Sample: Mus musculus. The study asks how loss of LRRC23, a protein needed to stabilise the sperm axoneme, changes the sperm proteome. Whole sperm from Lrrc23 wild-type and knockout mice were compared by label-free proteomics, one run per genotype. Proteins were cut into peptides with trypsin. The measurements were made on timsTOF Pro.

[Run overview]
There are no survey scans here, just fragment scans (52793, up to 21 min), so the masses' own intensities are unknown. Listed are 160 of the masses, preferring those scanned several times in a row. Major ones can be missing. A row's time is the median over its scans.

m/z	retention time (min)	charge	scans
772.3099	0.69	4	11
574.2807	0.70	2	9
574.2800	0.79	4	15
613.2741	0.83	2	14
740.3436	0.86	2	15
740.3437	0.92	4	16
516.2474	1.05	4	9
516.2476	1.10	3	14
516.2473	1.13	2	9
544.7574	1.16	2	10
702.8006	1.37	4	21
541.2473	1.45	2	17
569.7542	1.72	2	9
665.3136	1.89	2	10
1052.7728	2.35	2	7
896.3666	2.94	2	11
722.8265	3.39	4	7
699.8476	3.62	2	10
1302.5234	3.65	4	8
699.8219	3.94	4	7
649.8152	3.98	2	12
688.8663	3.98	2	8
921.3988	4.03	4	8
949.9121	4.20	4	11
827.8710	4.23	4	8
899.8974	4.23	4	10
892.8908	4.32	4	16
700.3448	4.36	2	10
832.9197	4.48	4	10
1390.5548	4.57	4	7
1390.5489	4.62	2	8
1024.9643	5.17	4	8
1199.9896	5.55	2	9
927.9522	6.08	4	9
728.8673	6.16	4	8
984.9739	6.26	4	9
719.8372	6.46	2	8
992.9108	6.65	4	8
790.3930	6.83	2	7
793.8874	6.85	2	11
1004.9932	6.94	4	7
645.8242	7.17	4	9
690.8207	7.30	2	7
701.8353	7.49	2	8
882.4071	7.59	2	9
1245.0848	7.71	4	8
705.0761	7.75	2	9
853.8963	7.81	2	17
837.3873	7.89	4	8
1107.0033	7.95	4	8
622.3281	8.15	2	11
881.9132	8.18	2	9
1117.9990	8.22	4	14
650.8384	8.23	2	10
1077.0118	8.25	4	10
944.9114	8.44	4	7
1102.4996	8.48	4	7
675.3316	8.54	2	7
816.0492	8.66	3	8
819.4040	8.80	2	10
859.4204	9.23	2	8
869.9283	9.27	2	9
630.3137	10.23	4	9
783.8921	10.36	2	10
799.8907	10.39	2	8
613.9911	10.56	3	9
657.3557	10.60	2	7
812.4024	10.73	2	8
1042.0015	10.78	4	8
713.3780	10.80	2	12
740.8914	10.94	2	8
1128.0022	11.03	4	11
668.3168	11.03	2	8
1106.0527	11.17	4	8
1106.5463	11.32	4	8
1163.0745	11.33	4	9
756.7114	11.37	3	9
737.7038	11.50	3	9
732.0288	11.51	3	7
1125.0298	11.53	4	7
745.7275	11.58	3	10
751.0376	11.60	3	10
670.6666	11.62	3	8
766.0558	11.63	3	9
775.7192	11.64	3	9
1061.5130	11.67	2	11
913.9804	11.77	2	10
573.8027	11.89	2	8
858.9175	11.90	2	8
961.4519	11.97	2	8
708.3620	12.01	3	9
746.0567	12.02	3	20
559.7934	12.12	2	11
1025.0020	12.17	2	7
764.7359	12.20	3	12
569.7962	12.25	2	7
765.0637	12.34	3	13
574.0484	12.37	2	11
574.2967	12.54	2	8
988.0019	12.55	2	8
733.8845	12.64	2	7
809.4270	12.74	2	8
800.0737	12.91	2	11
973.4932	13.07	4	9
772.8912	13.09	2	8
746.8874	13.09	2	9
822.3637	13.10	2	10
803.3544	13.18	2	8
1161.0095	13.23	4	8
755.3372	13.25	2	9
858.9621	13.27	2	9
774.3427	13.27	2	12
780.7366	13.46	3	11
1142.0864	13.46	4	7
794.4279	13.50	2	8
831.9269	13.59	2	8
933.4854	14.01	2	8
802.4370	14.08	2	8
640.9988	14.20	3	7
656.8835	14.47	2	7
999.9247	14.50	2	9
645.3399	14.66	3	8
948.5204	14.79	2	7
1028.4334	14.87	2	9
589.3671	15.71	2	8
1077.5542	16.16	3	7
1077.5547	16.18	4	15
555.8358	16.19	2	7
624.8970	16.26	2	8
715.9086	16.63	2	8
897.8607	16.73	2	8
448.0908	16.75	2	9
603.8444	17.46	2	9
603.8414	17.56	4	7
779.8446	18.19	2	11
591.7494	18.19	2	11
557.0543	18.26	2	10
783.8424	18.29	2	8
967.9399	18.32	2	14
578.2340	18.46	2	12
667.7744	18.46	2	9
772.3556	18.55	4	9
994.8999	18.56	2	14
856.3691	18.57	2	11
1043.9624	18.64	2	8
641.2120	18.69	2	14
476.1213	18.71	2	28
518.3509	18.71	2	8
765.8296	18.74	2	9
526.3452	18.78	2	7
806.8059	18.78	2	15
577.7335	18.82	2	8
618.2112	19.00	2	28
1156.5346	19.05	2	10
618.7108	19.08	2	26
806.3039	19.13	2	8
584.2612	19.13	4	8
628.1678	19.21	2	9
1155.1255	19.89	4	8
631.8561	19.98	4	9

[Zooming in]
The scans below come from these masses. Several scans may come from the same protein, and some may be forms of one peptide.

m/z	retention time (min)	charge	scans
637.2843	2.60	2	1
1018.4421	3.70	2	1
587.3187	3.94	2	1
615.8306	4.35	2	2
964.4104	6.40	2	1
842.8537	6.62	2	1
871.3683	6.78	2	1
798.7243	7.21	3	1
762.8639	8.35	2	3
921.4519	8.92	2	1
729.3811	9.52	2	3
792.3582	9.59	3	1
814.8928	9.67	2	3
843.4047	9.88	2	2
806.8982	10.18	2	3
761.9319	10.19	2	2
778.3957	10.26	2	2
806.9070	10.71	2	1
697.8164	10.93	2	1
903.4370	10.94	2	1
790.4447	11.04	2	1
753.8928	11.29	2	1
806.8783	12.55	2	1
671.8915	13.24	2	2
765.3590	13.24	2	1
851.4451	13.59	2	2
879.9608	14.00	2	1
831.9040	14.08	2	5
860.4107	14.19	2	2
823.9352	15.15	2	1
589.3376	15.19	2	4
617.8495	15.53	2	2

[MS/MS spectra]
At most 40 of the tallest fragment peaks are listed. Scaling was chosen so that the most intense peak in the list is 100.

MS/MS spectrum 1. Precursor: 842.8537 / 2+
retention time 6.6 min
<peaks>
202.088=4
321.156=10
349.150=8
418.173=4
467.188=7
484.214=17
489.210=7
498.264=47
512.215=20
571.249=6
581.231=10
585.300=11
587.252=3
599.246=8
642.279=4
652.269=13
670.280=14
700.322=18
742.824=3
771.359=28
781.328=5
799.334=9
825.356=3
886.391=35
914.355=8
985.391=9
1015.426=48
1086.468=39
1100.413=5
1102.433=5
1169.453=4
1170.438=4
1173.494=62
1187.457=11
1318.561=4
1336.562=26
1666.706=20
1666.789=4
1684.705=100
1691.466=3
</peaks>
Best candidate: SGGFYSAEDADSPPER
How sure: 99%
Fragment assignments: a4 (321.156), b4 (349.150), a5 (484.214), y4 (498.264), b5 (512.215), a6 (571.249), b6-H2O (581.231), y5 (585.300), y11²⁺ (587.252), b6 (599.246), b7-H2O (652.269), b7 (670.280), y6 (700.322), y7 (771.359), b8-H2O (781.328), b8 (799.334), y8 (886.391), b9 (914.355), b10 (985.391), y9 (1015.426), y10 (1086.468), b11 (1100.413), b12-H2O (1169.453), y11 (1173.494), b12 (1187.457), y12-H2O (1318.561), y12 (1336.562), parent (1684.705)

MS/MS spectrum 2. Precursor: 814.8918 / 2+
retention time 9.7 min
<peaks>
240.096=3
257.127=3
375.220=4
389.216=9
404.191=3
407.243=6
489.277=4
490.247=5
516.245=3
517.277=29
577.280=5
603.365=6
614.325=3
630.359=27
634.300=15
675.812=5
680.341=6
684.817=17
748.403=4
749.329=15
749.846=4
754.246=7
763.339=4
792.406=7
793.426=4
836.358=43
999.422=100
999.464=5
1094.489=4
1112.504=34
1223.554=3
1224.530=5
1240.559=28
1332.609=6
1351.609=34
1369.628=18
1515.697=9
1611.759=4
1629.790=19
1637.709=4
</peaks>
Best candidate: LFQQIYSDGSDEVK
How sure: 99%
Fragment assignments: y3 (375.220), b3 (389.216), int FQQ (404.191), a4 (489.277), y4 (490.247), b4 (517.277), y5 (577.280), b5 (630.359), y6 (634.300), y12-H2O²⁺ (675.812), y12²⁺ (684.817), y7 (749.329), y13-NH3²⁺ (749.846), b6 (793.426), y8 (836.358), y9 (999.422), y10-H2O (1094.489), y10 (1112.504), y11-NH3 (1223.554), y11 (1240.559), y12-NH3 (1351.609), y13 (1515.697)

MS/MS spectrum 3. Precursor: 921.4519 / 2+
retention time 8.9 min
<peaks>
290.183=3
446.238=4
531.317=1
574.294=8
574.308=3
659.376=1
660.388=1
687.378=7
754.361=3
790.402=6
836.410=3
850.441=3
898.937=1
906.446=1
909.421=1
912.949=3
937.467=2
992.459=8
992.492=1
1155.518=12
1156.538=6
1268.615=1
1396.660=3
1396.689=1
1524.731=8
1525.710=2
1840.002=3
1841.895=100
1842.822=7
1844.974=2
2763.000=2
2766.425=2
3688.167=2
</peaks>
Best candidate: [Carbamidomethyl]-LFQQIYSDGSDEVKR
How sure: 75%
Fragment assignments: a2 (290.183), b3 (446.238), y4 (531.317), b4 (574.294), b5 (687.378), y13-NH3²⁺ (754.361), y7 (790.402), b6 (850.441), parent-NH3²⁺ (912.949), b7 (937.467), y9 (992.459), y10 (1155.518), y11 (1268.615), y12 (1396.660), y13 (1524.731), parent (1841.895)

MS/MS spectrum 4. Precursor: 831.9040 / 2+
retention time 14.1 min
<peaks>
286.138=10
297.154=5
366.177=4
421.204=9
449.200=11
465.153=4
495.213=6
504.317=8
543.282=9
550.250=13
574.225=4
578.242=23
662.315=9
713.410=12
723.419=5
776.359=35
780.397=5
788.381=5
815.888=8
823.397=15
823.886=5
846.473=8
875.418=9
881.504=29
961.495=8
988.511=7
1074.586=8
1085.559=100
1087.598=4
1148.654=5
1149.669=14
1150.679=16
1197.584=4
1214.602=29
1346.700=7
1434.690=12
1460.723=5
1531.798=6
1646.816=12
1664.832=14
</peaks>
Best candidate: DLGYEPLVNWEEAK
How sure: 99%
Fragment assignments: b3 (286.138), a4 (421.204), b4 (449.200), y9²⁺ (543.282), a5 (550.250), b5 (578.242), y5 (662.315), y6 (776.359), b7 (788.381), parent-NH3²⁺ (823.397), y7 (875.418), y8 (988.511), y9 (1085.559), y10-NH3 (1197.584), y10 (1214.602), y12 (1434.690)

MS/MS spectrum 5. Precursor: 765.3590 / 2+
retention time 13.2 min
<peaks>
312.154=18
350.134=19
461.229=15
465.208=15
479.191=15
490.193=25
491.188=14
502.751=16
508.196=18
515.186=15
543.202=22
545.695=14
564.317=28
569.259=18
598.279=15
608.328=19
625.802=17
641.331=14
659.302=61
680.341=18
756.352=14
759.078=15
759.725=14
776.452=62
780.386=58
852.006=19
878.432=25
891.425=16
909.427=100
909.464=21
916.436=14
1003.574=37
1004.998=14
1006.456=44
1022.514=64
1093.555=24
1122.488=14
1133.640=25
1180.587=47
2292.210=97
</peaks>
Best candidate: DYASALETFAEGQK
How sure: 90%
Fragment assignments: b3 (350.134), y4 (461.229), b5-H2O (490.193), y9-H2O²⁺ (502.751), b5 (508.196), parent-H2O²⁺ (756.352), y7 (780.386), y8-H2O (891.425), y8 (909.427), y9 (1022.514), y10 (1093.555), y11 (1180.587)

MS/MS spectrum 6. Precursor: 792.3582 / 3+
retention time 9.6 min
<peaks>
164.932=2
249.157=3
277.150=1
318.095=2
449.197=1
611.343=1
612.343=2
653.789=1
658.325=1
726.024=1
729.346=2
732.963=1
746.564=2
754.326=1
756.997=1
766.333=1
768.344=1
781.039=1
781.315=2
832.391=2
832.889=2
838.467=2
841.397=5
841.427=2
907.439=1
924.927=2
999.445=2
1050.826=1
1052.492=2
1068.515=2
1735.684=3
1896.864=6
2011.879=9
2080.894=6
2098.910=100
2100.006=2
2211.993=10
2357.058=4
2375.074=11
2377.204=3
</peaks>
Best candidate: YISDDTPHQSYDDLNYTLSK
How sure: 90%
Fragment assignments: a2 (249.157), b2 (277.150), y5 (611.343), y14-NH3²⁺ (832.391), y14-NH3²⁺+i (832.889), y7 (838.467), y9 (1068.515), y16 (1896.864), y17 (2011.879), y18-H2O (2080.894), y18 (2098.910), y19 (2211.993)

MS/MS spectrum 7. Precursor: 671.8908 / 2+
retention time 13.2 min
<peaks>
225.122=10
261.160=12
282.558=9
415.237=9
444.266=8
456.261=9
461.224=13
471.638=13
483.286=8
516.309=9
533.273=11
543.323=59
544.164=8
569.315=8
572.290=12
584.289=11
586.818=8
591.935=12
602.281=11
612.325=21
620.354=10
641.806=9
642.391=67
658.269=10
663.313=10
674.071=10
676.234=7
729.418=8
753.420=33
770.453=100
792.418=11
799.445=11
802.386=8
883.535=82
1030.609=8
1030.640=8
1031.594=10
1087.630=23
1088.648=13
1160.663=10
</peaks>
Best candidate: LAAGFLQVPAVTR
How sure: 99%
Fragment assignments: int FL (261.160), y5 (543.323), y6 (642.391), y7-NH3 (753.420), y7 (770.453), y8 (883.535), y9 (1030.609), y10 (1087.630)

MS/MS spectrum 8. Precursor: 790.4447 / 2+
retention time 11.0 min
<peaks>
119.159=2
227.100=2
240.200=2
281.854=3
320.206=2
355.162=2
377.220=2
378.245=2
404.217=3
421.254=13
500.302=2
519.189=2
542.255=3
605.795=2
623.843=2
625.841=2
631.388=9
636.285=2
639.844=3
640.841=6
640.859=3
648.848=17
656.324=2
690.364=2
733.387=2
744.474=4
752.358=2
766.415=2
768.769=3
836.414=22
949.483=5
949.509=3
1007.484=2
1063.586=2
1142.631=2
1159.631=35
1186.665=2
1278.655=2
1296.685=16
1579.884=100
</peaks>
Best candidate: [Carbamidomethyl]-LLHPIIPEQSTFK
How sure: 35%
Fragment assignments: int PE (227.100), int PEQ (355.162), y3-H2O (377.220), b3 (421.254), b4-H2O (500.302), b5 (631.388), y11-H2O²⁺ (639.844), y11²⁺ (648.848), b6 (744.474), y7 (836.414), y10 (1159.631), y11 (1296.685), parent (1579.884)

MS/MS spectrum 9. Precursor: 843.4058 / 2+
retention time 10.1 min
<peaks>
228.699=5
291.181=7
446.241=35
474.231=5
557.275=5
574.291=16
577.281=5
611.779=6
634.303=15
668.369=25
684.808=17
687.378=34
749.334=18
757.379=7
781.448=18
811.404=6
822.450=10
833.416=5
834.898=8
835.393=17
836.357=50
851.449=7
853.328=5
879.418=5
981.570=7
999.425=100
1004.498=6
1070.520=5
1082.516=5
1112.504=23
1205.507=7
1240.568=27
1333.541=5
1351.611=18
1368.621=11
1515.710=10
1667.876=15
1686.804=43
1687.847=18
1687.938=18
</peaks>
Compared with scan 2, this peptide measures about 57.03 Da heavier. The peaks in common include that scan's y6, y7, y8, y9, y10, y11, y12²⁺ and y13. Moved by the same mass: scan 2's b3 to 446.241, b4 to 574.291, b5 to 687.378.
Best candidate: [Carbamidomethyl]-LFQQIYSDGSDEVK
How sure: 85%
Fragment assignments: b3 (446.241), b4-NH3 (557.275), b4 (574.291), y5 (577.281), y11-H2O²⁺ (611.779), y6 (634.303), y12²⁺ (684.808), b5 (687.378), y7 (749.334), b6-NH3 (833.416), parent-NH3²⁺ (834.898), y8 (836.357), y9 (999.425), y10 (1112.504), y11 (1240.568), y12-NH3 (1351.611), y12 (1368.621), y13 (1515.710)

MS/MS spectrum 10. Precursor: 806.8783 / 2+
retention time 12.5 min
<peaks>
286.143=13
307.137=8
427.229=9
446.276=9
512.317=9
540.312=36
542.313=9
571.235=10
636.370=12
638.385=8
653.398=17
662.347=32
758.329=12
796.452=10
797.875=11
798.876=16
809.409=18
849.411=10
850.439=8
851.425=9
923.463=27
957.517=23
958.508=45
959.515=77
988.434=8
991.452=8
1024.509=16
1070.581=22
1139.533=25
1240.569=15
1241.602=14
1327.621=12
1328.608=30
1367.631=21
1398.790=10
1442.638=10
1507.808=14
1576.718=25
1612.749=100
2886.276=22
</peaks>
Best candidate: [Carbamidomethyl]-LDSTDTNFDTWIK
How sure: 85%
Fragment assignments: b2 (286.143), y3 (446.276), b5-H2O (571.235), y5 (662.347), parent-H2O²⁺ (797.875), y6 (809.409), y7 (923.463), y8 (1024.509), y9 (1139.533), y10 (1240.569), y11 (1327.621), y12 (1442.638), parent (1612.749)

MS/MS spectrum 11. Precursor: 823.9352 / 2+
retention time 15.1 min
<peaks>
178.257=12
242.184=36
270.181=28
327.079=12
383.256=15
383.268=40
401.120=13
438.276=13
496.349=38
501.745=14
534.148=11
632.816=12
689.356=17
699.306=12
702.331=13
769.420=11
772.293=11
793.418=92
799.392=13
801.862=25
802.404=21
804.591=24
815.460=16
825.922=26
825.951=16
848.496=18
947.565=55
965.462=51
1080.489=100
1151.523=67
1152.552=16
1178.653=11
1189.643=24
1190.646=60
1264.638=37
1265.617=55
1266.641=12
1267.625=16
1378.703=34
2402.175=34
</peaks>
Best candidate: [Carbamidomethyl]-VLILADGDPSSFLSR
How sure: 40%
Fragment assignments: a2 (242.184), b2 (270.181), b3 (383.268), b4 (496.349), y12²⁺ (632.816), y13²⁺ (689.356), y7 (793.418), y9 (965.462), y10 (1080.489), y11 (1151.523), y12 (1264.638)

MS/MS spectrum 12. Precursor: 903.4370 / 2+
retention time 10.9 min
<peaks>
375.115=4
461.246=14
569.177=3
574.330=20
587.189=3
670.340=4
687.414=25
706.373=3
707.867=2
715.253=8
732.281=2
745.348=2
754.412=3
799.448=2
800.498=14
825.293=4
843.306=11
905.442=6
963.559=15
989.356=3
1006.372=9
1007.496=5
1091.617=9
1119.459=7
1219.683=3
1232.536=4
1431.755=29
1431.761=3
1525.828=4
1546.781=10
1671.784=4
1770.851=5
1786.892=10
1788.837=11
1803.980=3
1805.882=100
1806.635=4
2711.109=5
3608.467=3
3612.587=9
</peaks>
Best candidate: [Carbamidomethyl]-SDDPDQQYLILNTAR
How sure: 65%
Close rivals: SD[Carbamidomethyl]DPDQQYLILNTAR 10%
Fragment assignments for the first candidate: b3 (375.115), y4 (461.246), b5-H2O (569.177), y5 (574.330), b5 (587.189), y6 (687.414), y12-NH3²⁺ (707.867), b6 (715.253), int PDQQYL (745.348), y7 (800.498), b7-H2O (825.293), b7 (843.306), y8 (963.559), b8-NH3 (989.356), b8 (1006.372), y9 (1091.617), b9 (1119.459), y10 (1219.683), b10 (1232.536), y12 (1431.761), y13 (1546.781)

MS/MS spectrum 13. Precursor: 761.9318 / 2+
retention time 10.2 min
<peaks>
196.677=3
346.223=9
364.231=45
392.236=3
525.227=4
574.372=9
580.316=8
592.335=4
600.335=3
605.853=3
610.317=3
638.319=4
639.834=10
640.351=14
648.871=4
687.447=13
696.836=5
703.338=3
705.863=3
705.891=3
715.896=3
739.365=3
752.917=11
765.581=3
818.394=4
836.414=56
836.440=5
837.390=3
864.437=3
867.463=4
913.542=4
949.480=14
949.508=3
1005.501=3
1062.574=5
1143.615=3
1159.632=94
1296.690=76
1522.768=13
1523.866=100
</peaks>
Best candidate: LLHPIIPEQSTFK
How sure: 99%
Fragment assignments: b3-H2O (346.223), b3 (364.231), b5 (574.372), y10²⁺ (580.316), y5 (610.317), y11-H2O²⁺ (639.834), b6 (687.447), y6 (739.365), parent-H2O²⁺ (752.917), y7-H2O (818.394), y7 (836.414), b8 (913.542), y8 (949.508), y9 (1062.574), y10 (1159.632), y11 (1296.690)

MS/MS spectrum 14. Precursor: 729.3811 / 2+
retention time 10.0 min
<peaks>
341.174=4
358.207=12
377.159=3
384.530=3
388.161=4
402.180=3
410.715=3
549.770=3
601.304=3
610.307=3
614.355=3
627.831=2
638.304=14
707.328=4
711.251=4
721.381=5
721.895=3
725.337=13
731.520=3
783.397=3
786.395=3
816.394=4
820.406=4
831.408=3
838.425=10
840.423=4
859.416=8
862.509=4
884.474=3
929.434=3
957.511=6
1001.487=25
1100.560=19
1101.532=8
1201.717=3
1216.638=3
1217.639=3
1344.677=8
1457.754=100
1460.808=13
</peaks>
Best candidate: LQC[Carbamidomethyl]VHSIYVPNK
How sure: 99%
Fragment assignments: y3 (358.207), b3 (402.180), b7-H2O²⁺ (410.715), b5 (638.304), b6-H2O (707.328), b6 (725.337), b7-H2O (820.406), b7 (838.425), y8 (957.511), b8 (1001.487), b9 (1100.560), y10 (1216.638), y10+i (1217.639), y11 (1344.677), parent (1457.754)

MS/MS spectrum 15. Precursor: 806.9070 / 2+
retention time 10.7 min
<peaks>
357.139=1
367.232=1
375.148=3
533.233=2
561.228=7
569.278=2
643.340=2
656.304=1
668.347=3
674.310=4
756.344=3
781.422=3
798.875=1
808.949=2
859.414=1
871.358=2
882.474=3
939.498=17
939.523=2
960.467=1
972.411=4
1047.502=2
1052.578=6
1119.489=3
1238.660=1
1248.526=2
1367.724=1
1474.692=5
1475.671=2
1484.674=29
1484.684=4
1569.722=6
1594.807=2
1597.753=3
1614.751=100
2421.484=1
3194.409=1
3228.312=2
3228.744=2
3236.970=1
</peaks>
Best candidate: [Carbamidomethyl]-TSEWIGTIVEQHR
How sure: 45%
Close rivals: [Carbamidomethyl]-TSEWIGTLVEQHR 15%; TSE[Carbamidomethyl]WIGTIVEQHR 10%
Fragment assignments for the first candidate: b3-H2O (357.139), b3 (375.148), a4 (533.233), b4 (561.228), y4 (569.278), b5-H2O (656.304), y5 (668.347), b5 (674.310), y6 (781.422), y7 (882.474), y8 (939.498), y9 (1052.578), y10 (1238.660)

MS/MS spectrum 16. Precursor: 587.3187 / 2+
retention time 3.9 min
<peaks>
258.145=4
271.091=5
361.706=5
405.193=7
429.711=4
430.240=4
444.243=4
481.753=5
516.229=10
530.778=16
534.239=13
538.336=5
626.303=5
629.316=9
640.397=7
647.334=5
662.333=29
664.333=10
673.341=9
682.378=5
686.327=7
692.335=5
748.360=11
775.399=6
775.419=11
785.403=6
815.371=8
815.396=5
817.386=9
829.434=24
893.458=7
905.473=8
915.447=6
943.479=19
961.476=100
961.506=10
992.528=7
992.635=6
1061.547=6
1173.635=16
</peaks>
Best candidate: LVGEIKEEEK
How sure: 99%
Fragment assignments: y2-H2O (258.145), y3 (405.193), y4-H2O (516.229), y9²⁺ (530.778), y4 (534.239), b6 (640.397), y5 (662.333), y6 (775.419), y8-H2O (943.479), y8 (961.476), parent (1173.635)

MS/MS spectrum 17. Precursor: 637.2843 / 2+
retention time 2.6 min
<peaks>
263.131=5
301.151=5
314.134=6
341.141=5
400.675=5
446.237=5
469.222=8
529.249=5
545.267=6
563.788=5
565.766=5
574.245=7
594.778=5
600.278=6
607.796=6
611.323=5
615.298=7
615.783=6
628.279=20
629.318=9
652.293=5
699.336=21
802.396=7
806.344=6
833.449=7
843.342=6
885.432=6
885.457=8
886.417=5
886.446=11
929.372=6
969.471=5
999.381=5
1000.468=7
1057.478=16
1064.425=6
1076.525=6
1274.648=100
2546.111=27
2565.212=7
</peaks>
Best candidate: SEGDSVGDSVHGK
How sure: 90%
Fragment assignments: y11²⁺ (529.249), parent-H2O²⁺ (628.279), y7 (699.336), y9 (885.432), y10 (1000.468), y11 (1057.478)

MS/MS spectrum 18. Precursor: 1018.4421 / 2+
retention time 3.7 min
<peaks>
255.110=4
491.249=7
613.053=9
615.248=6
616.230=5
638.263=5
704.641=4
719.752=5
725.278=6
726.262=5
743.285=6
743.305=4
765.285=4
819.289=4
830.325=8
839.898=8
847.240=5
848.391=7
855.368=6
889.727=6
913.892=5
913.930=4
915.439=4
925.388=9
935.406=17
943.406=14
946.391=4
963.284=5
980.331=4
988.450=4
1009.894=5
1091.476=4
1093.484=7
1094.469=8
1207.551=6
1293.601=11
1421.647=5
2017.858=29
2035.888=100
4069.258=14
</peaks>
Best candidate: DDQQQGASLGTSQDNSQTR
How sure: 90%
Fragment assignments: y4 (491.249), b5 (615.248), b7-H2O (725.278), b7-NH3 (726.262), b7 (743.305), b8 (830.325), y7 (848.391), b9-H2O (925.388), y8 (935.406), b9 (943.406), y10 (1093.484), y12 (1293.601), y14 (1421.647), parent (2035.888)

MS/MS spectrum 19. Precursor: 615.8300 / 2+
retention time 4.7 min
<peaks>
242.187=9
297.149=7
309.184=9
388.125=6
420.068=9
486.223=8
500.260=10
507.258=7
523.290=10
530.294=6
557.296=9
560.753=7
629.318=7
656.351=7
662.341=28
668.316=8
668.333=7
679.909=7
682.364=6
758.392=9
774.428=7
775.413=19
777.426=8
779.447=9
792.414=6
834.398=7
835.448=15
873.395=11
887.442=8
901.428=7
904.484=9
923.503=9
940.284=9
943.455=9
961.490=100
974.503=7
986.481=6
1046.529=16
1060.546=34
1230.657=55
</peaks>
Best candidate: [Carbamidomethyl]-LVGEIKEEEK
How sure: 35%
Fragment assignments: a2 (242.187), y5 (662.341), y6-NH3 (758.392), y6 (775.413), y7-NH3 (887.442), y8-H2O (943.455), y8 (961.490), y9 (1060.546), parent (1230.657)

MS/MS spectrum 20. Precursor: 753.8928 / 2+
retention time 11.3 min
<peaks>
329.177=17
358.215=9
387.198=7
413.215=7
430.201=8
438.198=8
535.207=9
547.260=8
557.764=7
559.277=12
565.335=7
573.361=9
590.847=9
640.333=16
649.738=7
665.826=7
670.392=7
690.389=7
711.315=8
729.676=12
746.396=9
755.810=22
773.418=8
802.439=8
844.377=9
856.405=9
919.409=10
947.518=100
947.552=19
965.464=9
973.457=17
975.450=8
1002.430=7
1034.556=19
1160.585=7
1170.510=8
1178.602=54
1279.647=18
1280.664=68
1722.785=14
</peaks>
Best candidate: NITGSSPVADFSAIK
How sure: 90%
Fragment assignments: b3 (329.177), y5 (565.335), y13²⁺ (640.333), y9 (947.518), y10 (1034.556), y12-H2O (1160.585), y12 (1178.602), y13 (1279.647)

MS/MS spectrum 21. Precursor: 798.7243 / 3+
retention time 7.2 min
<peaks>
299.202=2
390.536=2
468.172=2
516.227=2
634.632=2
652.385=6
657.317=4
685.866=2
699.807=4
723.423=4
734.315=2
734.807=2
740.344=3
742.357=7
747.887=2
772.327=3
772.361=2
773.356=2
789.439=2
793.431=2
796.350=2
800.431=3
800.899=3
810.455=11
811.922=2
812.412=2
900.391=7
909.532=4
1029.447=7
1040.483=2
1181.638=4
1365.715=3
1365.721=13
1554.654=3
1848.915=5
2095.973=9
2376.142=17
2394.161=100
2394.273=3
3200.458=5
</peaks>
Best candidate: [Carbamidomethyl]-LKDDQDGAEPSANSVSAHNLLR
How sure: 55%
Close rivals: LK[Carbamidomethyl]DDQDGAEPSANSVSAHNLLR 10%
Fragment assignments for the first candidate: b2 (299.202), y5 (652.385), b5 (657.317), b13²⁺ (699.807), y6 (723.423), b14-H2O²⁺ (734.315), b14-NH3²⁺ (734.807), y14²⁺ (747.887), b6 (772.361), y7-NH3 (793.431), y7 (810.455), y16²⁺ (811.922), b8 (900.391), y8 (909.532), b9 (1029.447), y11 (1181.638), y13 (1365.721), y18-NH3 (1848.915), y20 (2095.973), parent (2394.161)

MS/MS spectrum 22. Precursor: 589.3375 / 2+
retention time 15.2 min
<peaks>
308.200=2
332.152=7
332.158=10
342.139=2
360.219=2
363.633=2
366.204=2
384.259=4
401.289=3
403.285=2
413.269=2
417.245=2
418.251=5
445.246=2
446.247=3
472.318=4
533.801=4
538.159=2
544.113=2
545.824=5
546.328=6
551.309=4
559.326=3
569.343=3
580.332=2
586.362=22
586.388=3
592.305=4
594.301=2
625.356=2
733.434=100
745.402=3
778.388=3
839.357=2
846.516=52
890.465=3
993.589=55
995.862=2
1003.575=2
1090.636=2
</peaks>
Best candidate: SPFIFNAIIR
How sure: 99%
Fragment assignments: b3 (332.158), y3-NH3 (384.259), y3 (401.289), a4 (417.245), b4 (445.246), y4 (472.318), y9²⁺ (545.824), y9²⁺+i (546.328), y5-NH3 (569.343), parent-H2O²⁺ (580.332), y5 (586.362), b5 (592.305), y6 (733.434), y7 (846.516), b8 (890.465), y8 (993.589), b9 (1003.575), y9 (1090.636)

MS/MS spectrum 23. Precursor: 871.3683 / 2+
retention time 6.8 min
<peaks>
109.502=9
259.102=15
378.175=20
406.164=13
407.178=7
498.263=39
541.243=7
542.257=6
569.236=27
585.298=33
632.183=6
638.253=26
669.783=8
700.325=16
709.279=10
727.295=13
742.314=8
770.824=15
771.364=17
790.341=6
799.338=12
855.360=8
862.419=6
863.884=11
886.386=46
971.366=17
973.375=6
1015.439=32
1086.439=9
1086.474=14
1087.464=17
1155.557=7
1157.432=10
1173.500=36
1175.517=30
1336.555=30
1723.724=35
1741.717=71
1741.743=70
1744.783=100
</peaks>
Compared with scan 1, this peptide measures about 57.03 Da heavier. The peaks in common include scan 1's y5, y6, y7, y8, y9, y10, y11 and y12. Shifted by that mass: that scan's b5 to 569.236, b7 to 727.295, b9 to 971.366, b11 to 1157.432.
Best candidate: [Carbamidomethyl]-SGGFYSAEDADSPPER
How sure: 85%
Fragment assignments: b3 (259.102), a4 (378.175), b4 (406.164), y4 (498.263), b5 (569.236), y5 (585.298), b6-H2O (638.253), y6 (700.325), b7 (727.295), y13²⁺ (742.314), y14²⁺ (770.824), y7 (771.364), y15-H2O²⁺ (790.341), y15²⁺ (799.338), y8 (886.386), b9 (971.366), y9 (1015.439), y10 (1086.474), b11 (1157.432), y11 (1173.500), y12 (1336.555), parent (1741.717)

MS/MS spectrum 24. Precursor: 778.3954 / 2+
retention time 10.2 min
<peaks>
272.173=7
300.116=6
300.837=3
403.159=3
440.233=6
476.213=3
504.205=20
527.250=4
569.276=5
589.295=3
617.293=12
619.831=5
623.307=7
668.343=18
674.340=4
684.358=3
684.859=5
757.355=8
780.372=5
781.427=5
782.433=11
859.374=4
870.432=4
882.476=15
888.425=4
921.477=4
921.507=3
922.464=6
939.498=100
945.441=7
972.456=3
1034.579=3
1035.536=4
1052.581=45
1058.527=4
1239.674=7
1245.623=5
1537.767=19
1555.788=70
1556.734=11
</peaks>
Best candidate: TSEWIGTIVEQHR
How sure: 60%
Close rivals: TSEWIGTLVEQHR 35%
Fragment assignments for the first candidate: b3-H2O (300.116), int SEW (403.159), y3 (440.233), a4 (476.213), b4 (504.205), y4 (569.276), a5 (589.295), b5 (617.293), y10²⁺ (619.831), y5 (668.343), y11²⁺ (684.358), y11²⁺+i (684.859), b7-H2O (757.355), y6 (781.427), b8-H2O (870.432), y7 (882.476), y8-H2O (921.477), y8-NH3 (922.464), y8 (939.498), y9-H2O (1034.579), y9 (1052.581), parent (1555.788)

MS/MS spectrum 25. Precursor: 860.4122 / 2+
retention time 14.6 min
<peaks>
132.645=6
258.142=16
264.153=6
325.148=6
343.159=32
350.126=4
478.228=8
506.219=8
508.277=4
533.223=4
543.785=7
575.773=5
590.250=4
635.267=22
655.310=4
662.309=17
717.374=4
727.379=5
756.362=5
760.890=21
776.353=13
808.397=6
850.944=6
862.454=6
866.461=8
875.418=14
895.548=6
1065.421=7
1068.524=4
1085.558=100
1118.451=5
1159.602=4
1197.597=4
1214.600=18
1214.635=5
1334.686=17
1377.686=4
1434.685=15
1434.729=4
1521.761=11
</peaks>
Compared with scan 4, this peptide measures about 57.02 Da heavier. Recurring here: scan 4's y5, y6, y7, y9, y10 and y12. Moved by the same mass: scan 4's b3 to 343.159, b4 to 506.219, b5 to 635.267.
Best candidate: [Carbamidomethyl]-DLGYEPLVNWEEAK
How sure: 70%
Fragment assignments: a2 (258.142), b3-H2O (325.148), b3 (343.159), a4 (478.228), b4 (506.219), b5 (635.267), y5 (662.309), y6 (776.353), y7 (875.418), y9-NH3 (1068.524), y9 (1085.558), y10 (1214.600), y12 (1434.685)

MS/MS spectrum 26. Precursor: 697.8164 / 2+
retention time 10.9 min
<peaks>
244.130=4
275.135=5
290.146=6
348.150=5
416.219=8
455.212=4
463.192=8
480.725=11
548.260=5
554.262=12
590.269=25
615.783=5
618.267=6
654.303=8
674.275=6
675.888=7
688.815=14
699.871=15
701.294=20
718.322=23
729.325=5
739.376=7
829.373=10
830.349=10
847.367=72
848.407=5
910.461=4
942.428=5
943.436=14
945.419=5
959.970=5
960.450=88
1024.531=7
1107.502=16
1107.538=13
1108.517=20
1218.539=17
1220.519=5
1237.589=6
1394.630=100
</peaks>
Best candidate: SAEFLEQHYDR
How sure: 99%
Fragment assignments: y2 (290.146), y7²⁺ (480.725), y8²⁺ (554.262), y4 (590.269), y10²⁺ (654.303), parent-H2O²⁺ (688.815), y5-NH3 (701.294), y5 (718.322), y6-NH3 (830.349), y6 (847.367), b8 (942.428), y7 (960.450), b10 (1220.519), parent (1394.630)

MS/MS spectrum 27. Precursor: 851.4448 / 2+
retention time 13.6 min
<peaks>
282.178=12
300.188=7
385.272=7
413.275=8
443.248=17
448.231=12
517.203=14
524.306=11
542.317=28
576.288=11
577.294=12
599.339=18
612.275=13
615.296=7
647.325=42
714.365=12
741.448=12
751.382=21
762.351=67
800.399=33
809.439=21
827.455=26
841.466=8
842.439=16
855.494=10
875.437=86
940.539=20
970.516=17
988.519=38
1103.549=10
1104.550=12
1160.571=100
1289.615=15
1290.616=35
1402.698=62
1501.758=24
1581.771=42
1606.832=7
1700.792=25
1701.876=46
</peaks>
Best candidate: VTVLEGDILDAQC[Carbamidomethyl]LR
How sure: 99%
Fragment assignments: b3-H2O (282.178), b3 (300.188), b4 (413.275), int TVLE (443.248), y3 (448.231), b5-H2O (524.306), b5 (542.317), y4 (576.288), b6 (599.339), y5 (647.325), b7 (714.365), y13²⁺ (751.382), y6 (762.351), b8-H2O (809.439), b8 (827.455), parent-H2O²⁺ (842.439), y7 (875.437), b9 (940.539), y8-H2O (970.516), y8 (988.519), y9 (1103.549), y9+i (1104.550), y10 (1160.571), y11 (1289.615), y12 (1402.698), y13 (1501.758), parent (1701.876)

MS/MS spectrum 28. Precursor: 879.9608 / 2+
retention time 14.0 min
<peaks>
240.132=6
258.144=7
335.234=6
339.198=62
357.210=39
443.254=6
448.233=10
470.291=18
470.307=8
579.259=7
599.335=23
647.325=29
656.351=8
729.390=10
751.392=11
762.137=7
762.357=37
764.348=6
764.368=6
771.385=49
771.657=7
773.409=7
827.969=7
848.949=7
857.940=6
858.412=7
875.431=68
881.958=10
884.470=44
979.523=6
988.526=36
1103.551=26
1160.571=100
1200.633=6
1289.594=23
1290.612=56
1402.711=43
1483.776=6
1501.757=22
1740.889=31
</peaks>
Compared with scan 27, this peptide measures about 57.03 Da heavier. Recurring here: that scan's y7, y8, y9, y10, y11, y12, y13 and y13²⁺. Shifted by that mass: scan 27's b5 to 599.335, b7 to 771.385, b8 to 884.470.
Best candidate: [Carbamidomethyl]-VTVLEGDILDAQC[Carbamidomethyl]LR
How sure: 75%
Fragment assignments: b2-H2O (240.132), b2 (258.144), b3-H2O (339.198), b3 (357.210), y3 (448.233), b4 (470.291), b5 (599.335), y5 (647.325), b6 (656.351), y13²⁺ (751.392), y6 (762.357), b7 (771.385), y7-NH3 (858.412), y7 (875.431), b8 (884.470), y8 (988.526), y9 (1103.551), y10 (1160.571), y11 (1289.594), y12 (1402.711), y13-H2O (1483.776), y13 (1501.757)

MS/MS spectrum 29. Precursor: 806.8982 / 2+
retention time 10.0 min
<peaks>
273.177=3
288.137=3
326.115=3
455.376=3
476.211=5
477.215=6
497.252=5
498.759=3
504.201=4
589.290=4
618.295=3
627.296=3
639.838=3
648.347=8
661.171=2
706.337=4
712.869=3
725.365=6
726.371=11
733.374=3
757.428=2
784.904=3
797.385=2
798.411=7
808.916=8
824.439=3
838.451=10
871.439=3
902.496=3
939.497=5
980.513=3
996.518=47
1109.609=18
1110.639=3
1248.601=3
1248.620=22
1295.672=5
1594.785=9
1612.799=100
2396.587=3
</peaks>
Best candidate: TSEWIGTIVEQH[Carbamidomethyl]R
How sure: 30%
Close rivals: TSEWIGTLVEQH[Carbamidomethyl]R 10%
Fragment assignments for the first candidate: a4 (476.211), y3 (497.252), y8²⁺ (498.759), b4 (504.201), y10-NH3²⁺ (639.838), y10²⁺ (648.347), y11²⁺ (712.869), y5 (725.365), y6 (838.451), y7 (939.497), y8 (996.518), y9 (1109.609), y10 (1295.672), parent (1612.799)

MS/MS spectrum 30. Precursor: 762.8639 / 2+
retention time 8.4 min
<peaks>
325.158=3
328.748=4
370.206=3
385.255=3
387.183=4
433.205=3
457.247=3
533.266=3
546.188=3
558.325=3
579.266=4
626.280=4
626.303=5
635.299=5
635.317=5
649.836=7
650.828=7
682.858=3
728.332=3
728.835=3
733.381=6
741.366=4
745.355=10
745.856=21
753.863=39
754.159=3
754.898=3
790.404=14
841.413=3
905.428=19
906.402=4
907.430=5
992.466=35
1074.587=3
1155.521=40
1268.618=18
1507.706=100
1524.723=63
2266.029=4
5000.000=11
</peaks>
Best candidate: QQIYSDGSDEVKR
How sure: 99%
Fragment assignments: b3 (370.206), y3-NH3 (385.255), b4 (533.266), y11-NH3²⁺ (626.303), y6 (733.381), parent-H2O²⁺ (753.863), y7 (790.404), y8 (905.428), y9 (992.466), y10 (1155.521), y11 (1268.618), parent (1524.723)

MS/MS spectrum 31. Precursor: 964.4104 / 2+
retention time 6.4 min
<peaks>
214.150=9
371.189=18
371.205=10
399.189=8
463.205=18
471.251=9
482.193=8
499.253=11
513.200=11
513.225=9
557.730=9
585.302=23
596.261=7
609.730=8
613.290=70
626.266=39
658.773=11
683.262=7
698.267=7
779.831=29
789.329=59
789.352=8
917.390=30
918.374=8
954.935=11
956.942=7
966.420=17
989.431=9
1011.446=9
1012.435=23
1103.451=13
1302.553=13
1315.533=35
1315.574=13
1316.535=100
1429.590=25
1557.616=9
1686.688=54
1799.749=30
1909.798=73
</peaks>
Best candidate: [Carbamidomethyl]-ALEQNPDDAQYYC[Carbamidomethyl]QR
How sure: 85%
Fragment assignments: a2 (214.150), b3 (371.189), y3 (463.205), a4 (471.251), b4 (499.253), b5-NH3 (596.261), b5 (613.290), y4 (626.266), y5 (789.329), y6 (917.390), b9 (1011.446), y8 (1103.451), b11 (1302.553), y10 (1315.533), y11 (1429.590), y12 (1557.616), y13 (1686.688), y14 (1799.749)

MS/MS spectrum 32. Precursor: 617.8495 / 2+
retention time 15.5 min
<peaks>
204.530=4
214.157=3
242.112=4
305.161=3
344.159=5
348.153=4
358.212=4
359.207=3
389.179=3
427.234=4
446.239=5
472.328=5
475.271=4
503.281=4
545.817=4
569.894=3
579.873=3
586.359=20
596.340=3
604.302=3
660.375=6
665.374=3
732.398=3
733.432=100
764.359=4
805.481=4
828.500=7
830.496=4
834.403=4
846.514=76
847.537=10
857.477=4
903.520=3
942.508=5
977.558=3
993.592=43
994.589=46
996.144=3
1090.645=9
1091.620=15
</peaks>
Against scan 22, the neutral mass is about 57.02 Da heavier. The peaks in common include that scan's y4, y5, y6, y7, y8, y9 and y9²⁺. Shifted by that mass: that scan's b3 to 389.179.
Best candidate: [Carbamidomethyl]-SPFIFNAIIR
How sure: 80%
Fragment assignments: b2 (242.112), int PFI (358.212), b3 (389.179), int IFNA (446.239), y4 (472.328), y9²⁺ (545.817), y5 (586.359), y6 (733.432), b7 (834.403), y7 (846.514), y8 (993.592), y8+i (994.589), y9 (1090.645)

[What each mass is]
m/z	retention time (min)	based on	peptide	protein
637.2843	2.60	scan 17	SEGDSVGDSVHGK	Rer1
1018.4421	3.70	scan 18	DDQQQGASLGTSQDNSQTR	a variant or close relative of Acsbg1
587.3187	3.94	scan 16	LVGEIKEEEK	Sugt1
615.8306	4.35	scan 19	[Carbamidomethyl]-LVGEIKEEEK (only a guess)	Sugt1, if the peptide is right
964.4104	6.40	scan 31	[Carbamidomethyl]-ALEQNPDDAQYYC[Carbamidomethyl]QR	Sugt1
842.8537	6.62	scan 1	SGGFYSAEDADSPPER	Spata20
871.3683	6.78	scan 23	[Carbamidomethyl]-SGGFYSAEDADSPPER	Spata20
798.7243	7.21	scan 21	[Carbamidomethyl]-LKDDQDGAEPSANSVSAHNLLR (uncertain)	Spata20, if the peptide is right
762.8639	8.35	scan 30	QQIYSDGSDEVKR	Sugt1
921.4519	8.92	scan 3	[Carbamidomethyl]-LFQQIYSDGSDEVKR (uncertain)	Sugt1, if the peptide is right
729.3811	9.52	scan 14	LQC[Carbamidomethyl]VHSIYVPNK	Spata20
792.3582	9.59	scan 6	YISDDTPHQSYDDLNYTLSK	Hsd3b1 (or a close relative)
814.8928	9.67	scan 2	LFQQIYSDGSDEVK	Sugt1
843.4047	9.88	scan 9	[Carbamidomethyl]-LFQQIYSDGSDEVK	Sugt1
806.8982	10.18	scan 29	TSEWIGTIVEQH[Carbamidomethyl]R (only a guess)	Hsd3b1 (or a close relative), if the peptide is right
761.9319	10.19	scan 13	LLHPIIPEQSTFK	Sugt1
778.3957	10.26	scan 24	TSEWIGTIVEQHR (I or L uncertain)	Hsd3b1 (or a close relative)
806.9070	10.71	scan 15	[Carbamidomethyl]-TSEWIGTIVEQHR (only a guess)	Hsd3b1 (or a close relative), if the peptide is right
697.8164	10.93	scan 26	SAEFLEQHYDR	Cab39
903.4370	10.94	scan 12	[Carbamidomethyl]-SDDPDQQYLILNTAR (uncertain)	Vps35, if the peptide is right
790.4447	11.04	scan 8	[Carbamidomethyl]-LLHPIIPEQSTFK (only a guess)	Sugt1, if the peptide is right
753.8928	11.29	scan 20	NITGSSPVADFSAIK	Eps15
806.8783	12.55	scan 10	[Carbamidomethyl]-LDSTDTNFDTWIK	Sugt1
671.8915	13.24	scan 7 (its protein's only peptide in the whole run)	LAAGFLQVPAVTR	Derl3 (rests on one peptide)
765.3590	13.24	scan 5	DYASALETFAEGQK	Sugt1
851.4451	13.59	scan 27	VTVLEGDILDAQC[Carbamidomethyl]LR	Hsd3b1
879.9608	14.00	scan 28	[Carbamidomethyl]-VTVLEGDILDAQC[Carbamidomethyl]LR (uncertain)	Hsd3b1, if the peptide is right
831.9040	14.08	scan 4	DLGYEPLVNWEEAK	Hsd3b1
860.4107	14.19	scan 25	[Carbamidomethyl]-DLGYEPLVNWEEAK (uncertain)	Hsd3b1, if the peptide is right
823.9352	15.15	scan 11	[Carbamidomethyl]-VLILADGDPSSFLSR (only a guess)	Spata20, if the peptide is right
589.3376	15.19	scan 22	SPFIFNAIIR	Hsd3b1
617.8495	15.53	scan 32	[Carbamidomethyl]-SPFIFNAIIR (uncertain)	Hsd3b1, if the peptide is right

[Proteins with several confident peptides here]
- Scans 1, 14 and 23: 2 peptides of Spermatogenesis-associated protein 20 (Spata20, Q80YT5). These scans cover residues 380-395 and 723-734 of its 790 residues. Scans 11 and 21 may belong here too.
- Scans 2, 5, 9, 10, 13, 16, 30 and 31: 7 peptides of Protein SGT1 homolog (Sugt1, Q9CX34). These scans cover residues 37-51, 94-120, 195-207, 261-270 and 283-297 of its 336 residues. Scans 3, 8 and 19 may belong here too.
- Scans 4, 6, 22, 24 and 27: 5 peptides of 3 beta-hydroxysteroid dehydrogenase/Delta 5-->4-isomerase type 1 (Hsd3b1, P24815). These scans cover residues 56-70, 195-204, 255-274, 337-350 and 353-365 of its 373 residues. 2 of the peptides could also come from a close relative. Scans 15, 25, 28, 29 and 32 may belong here too.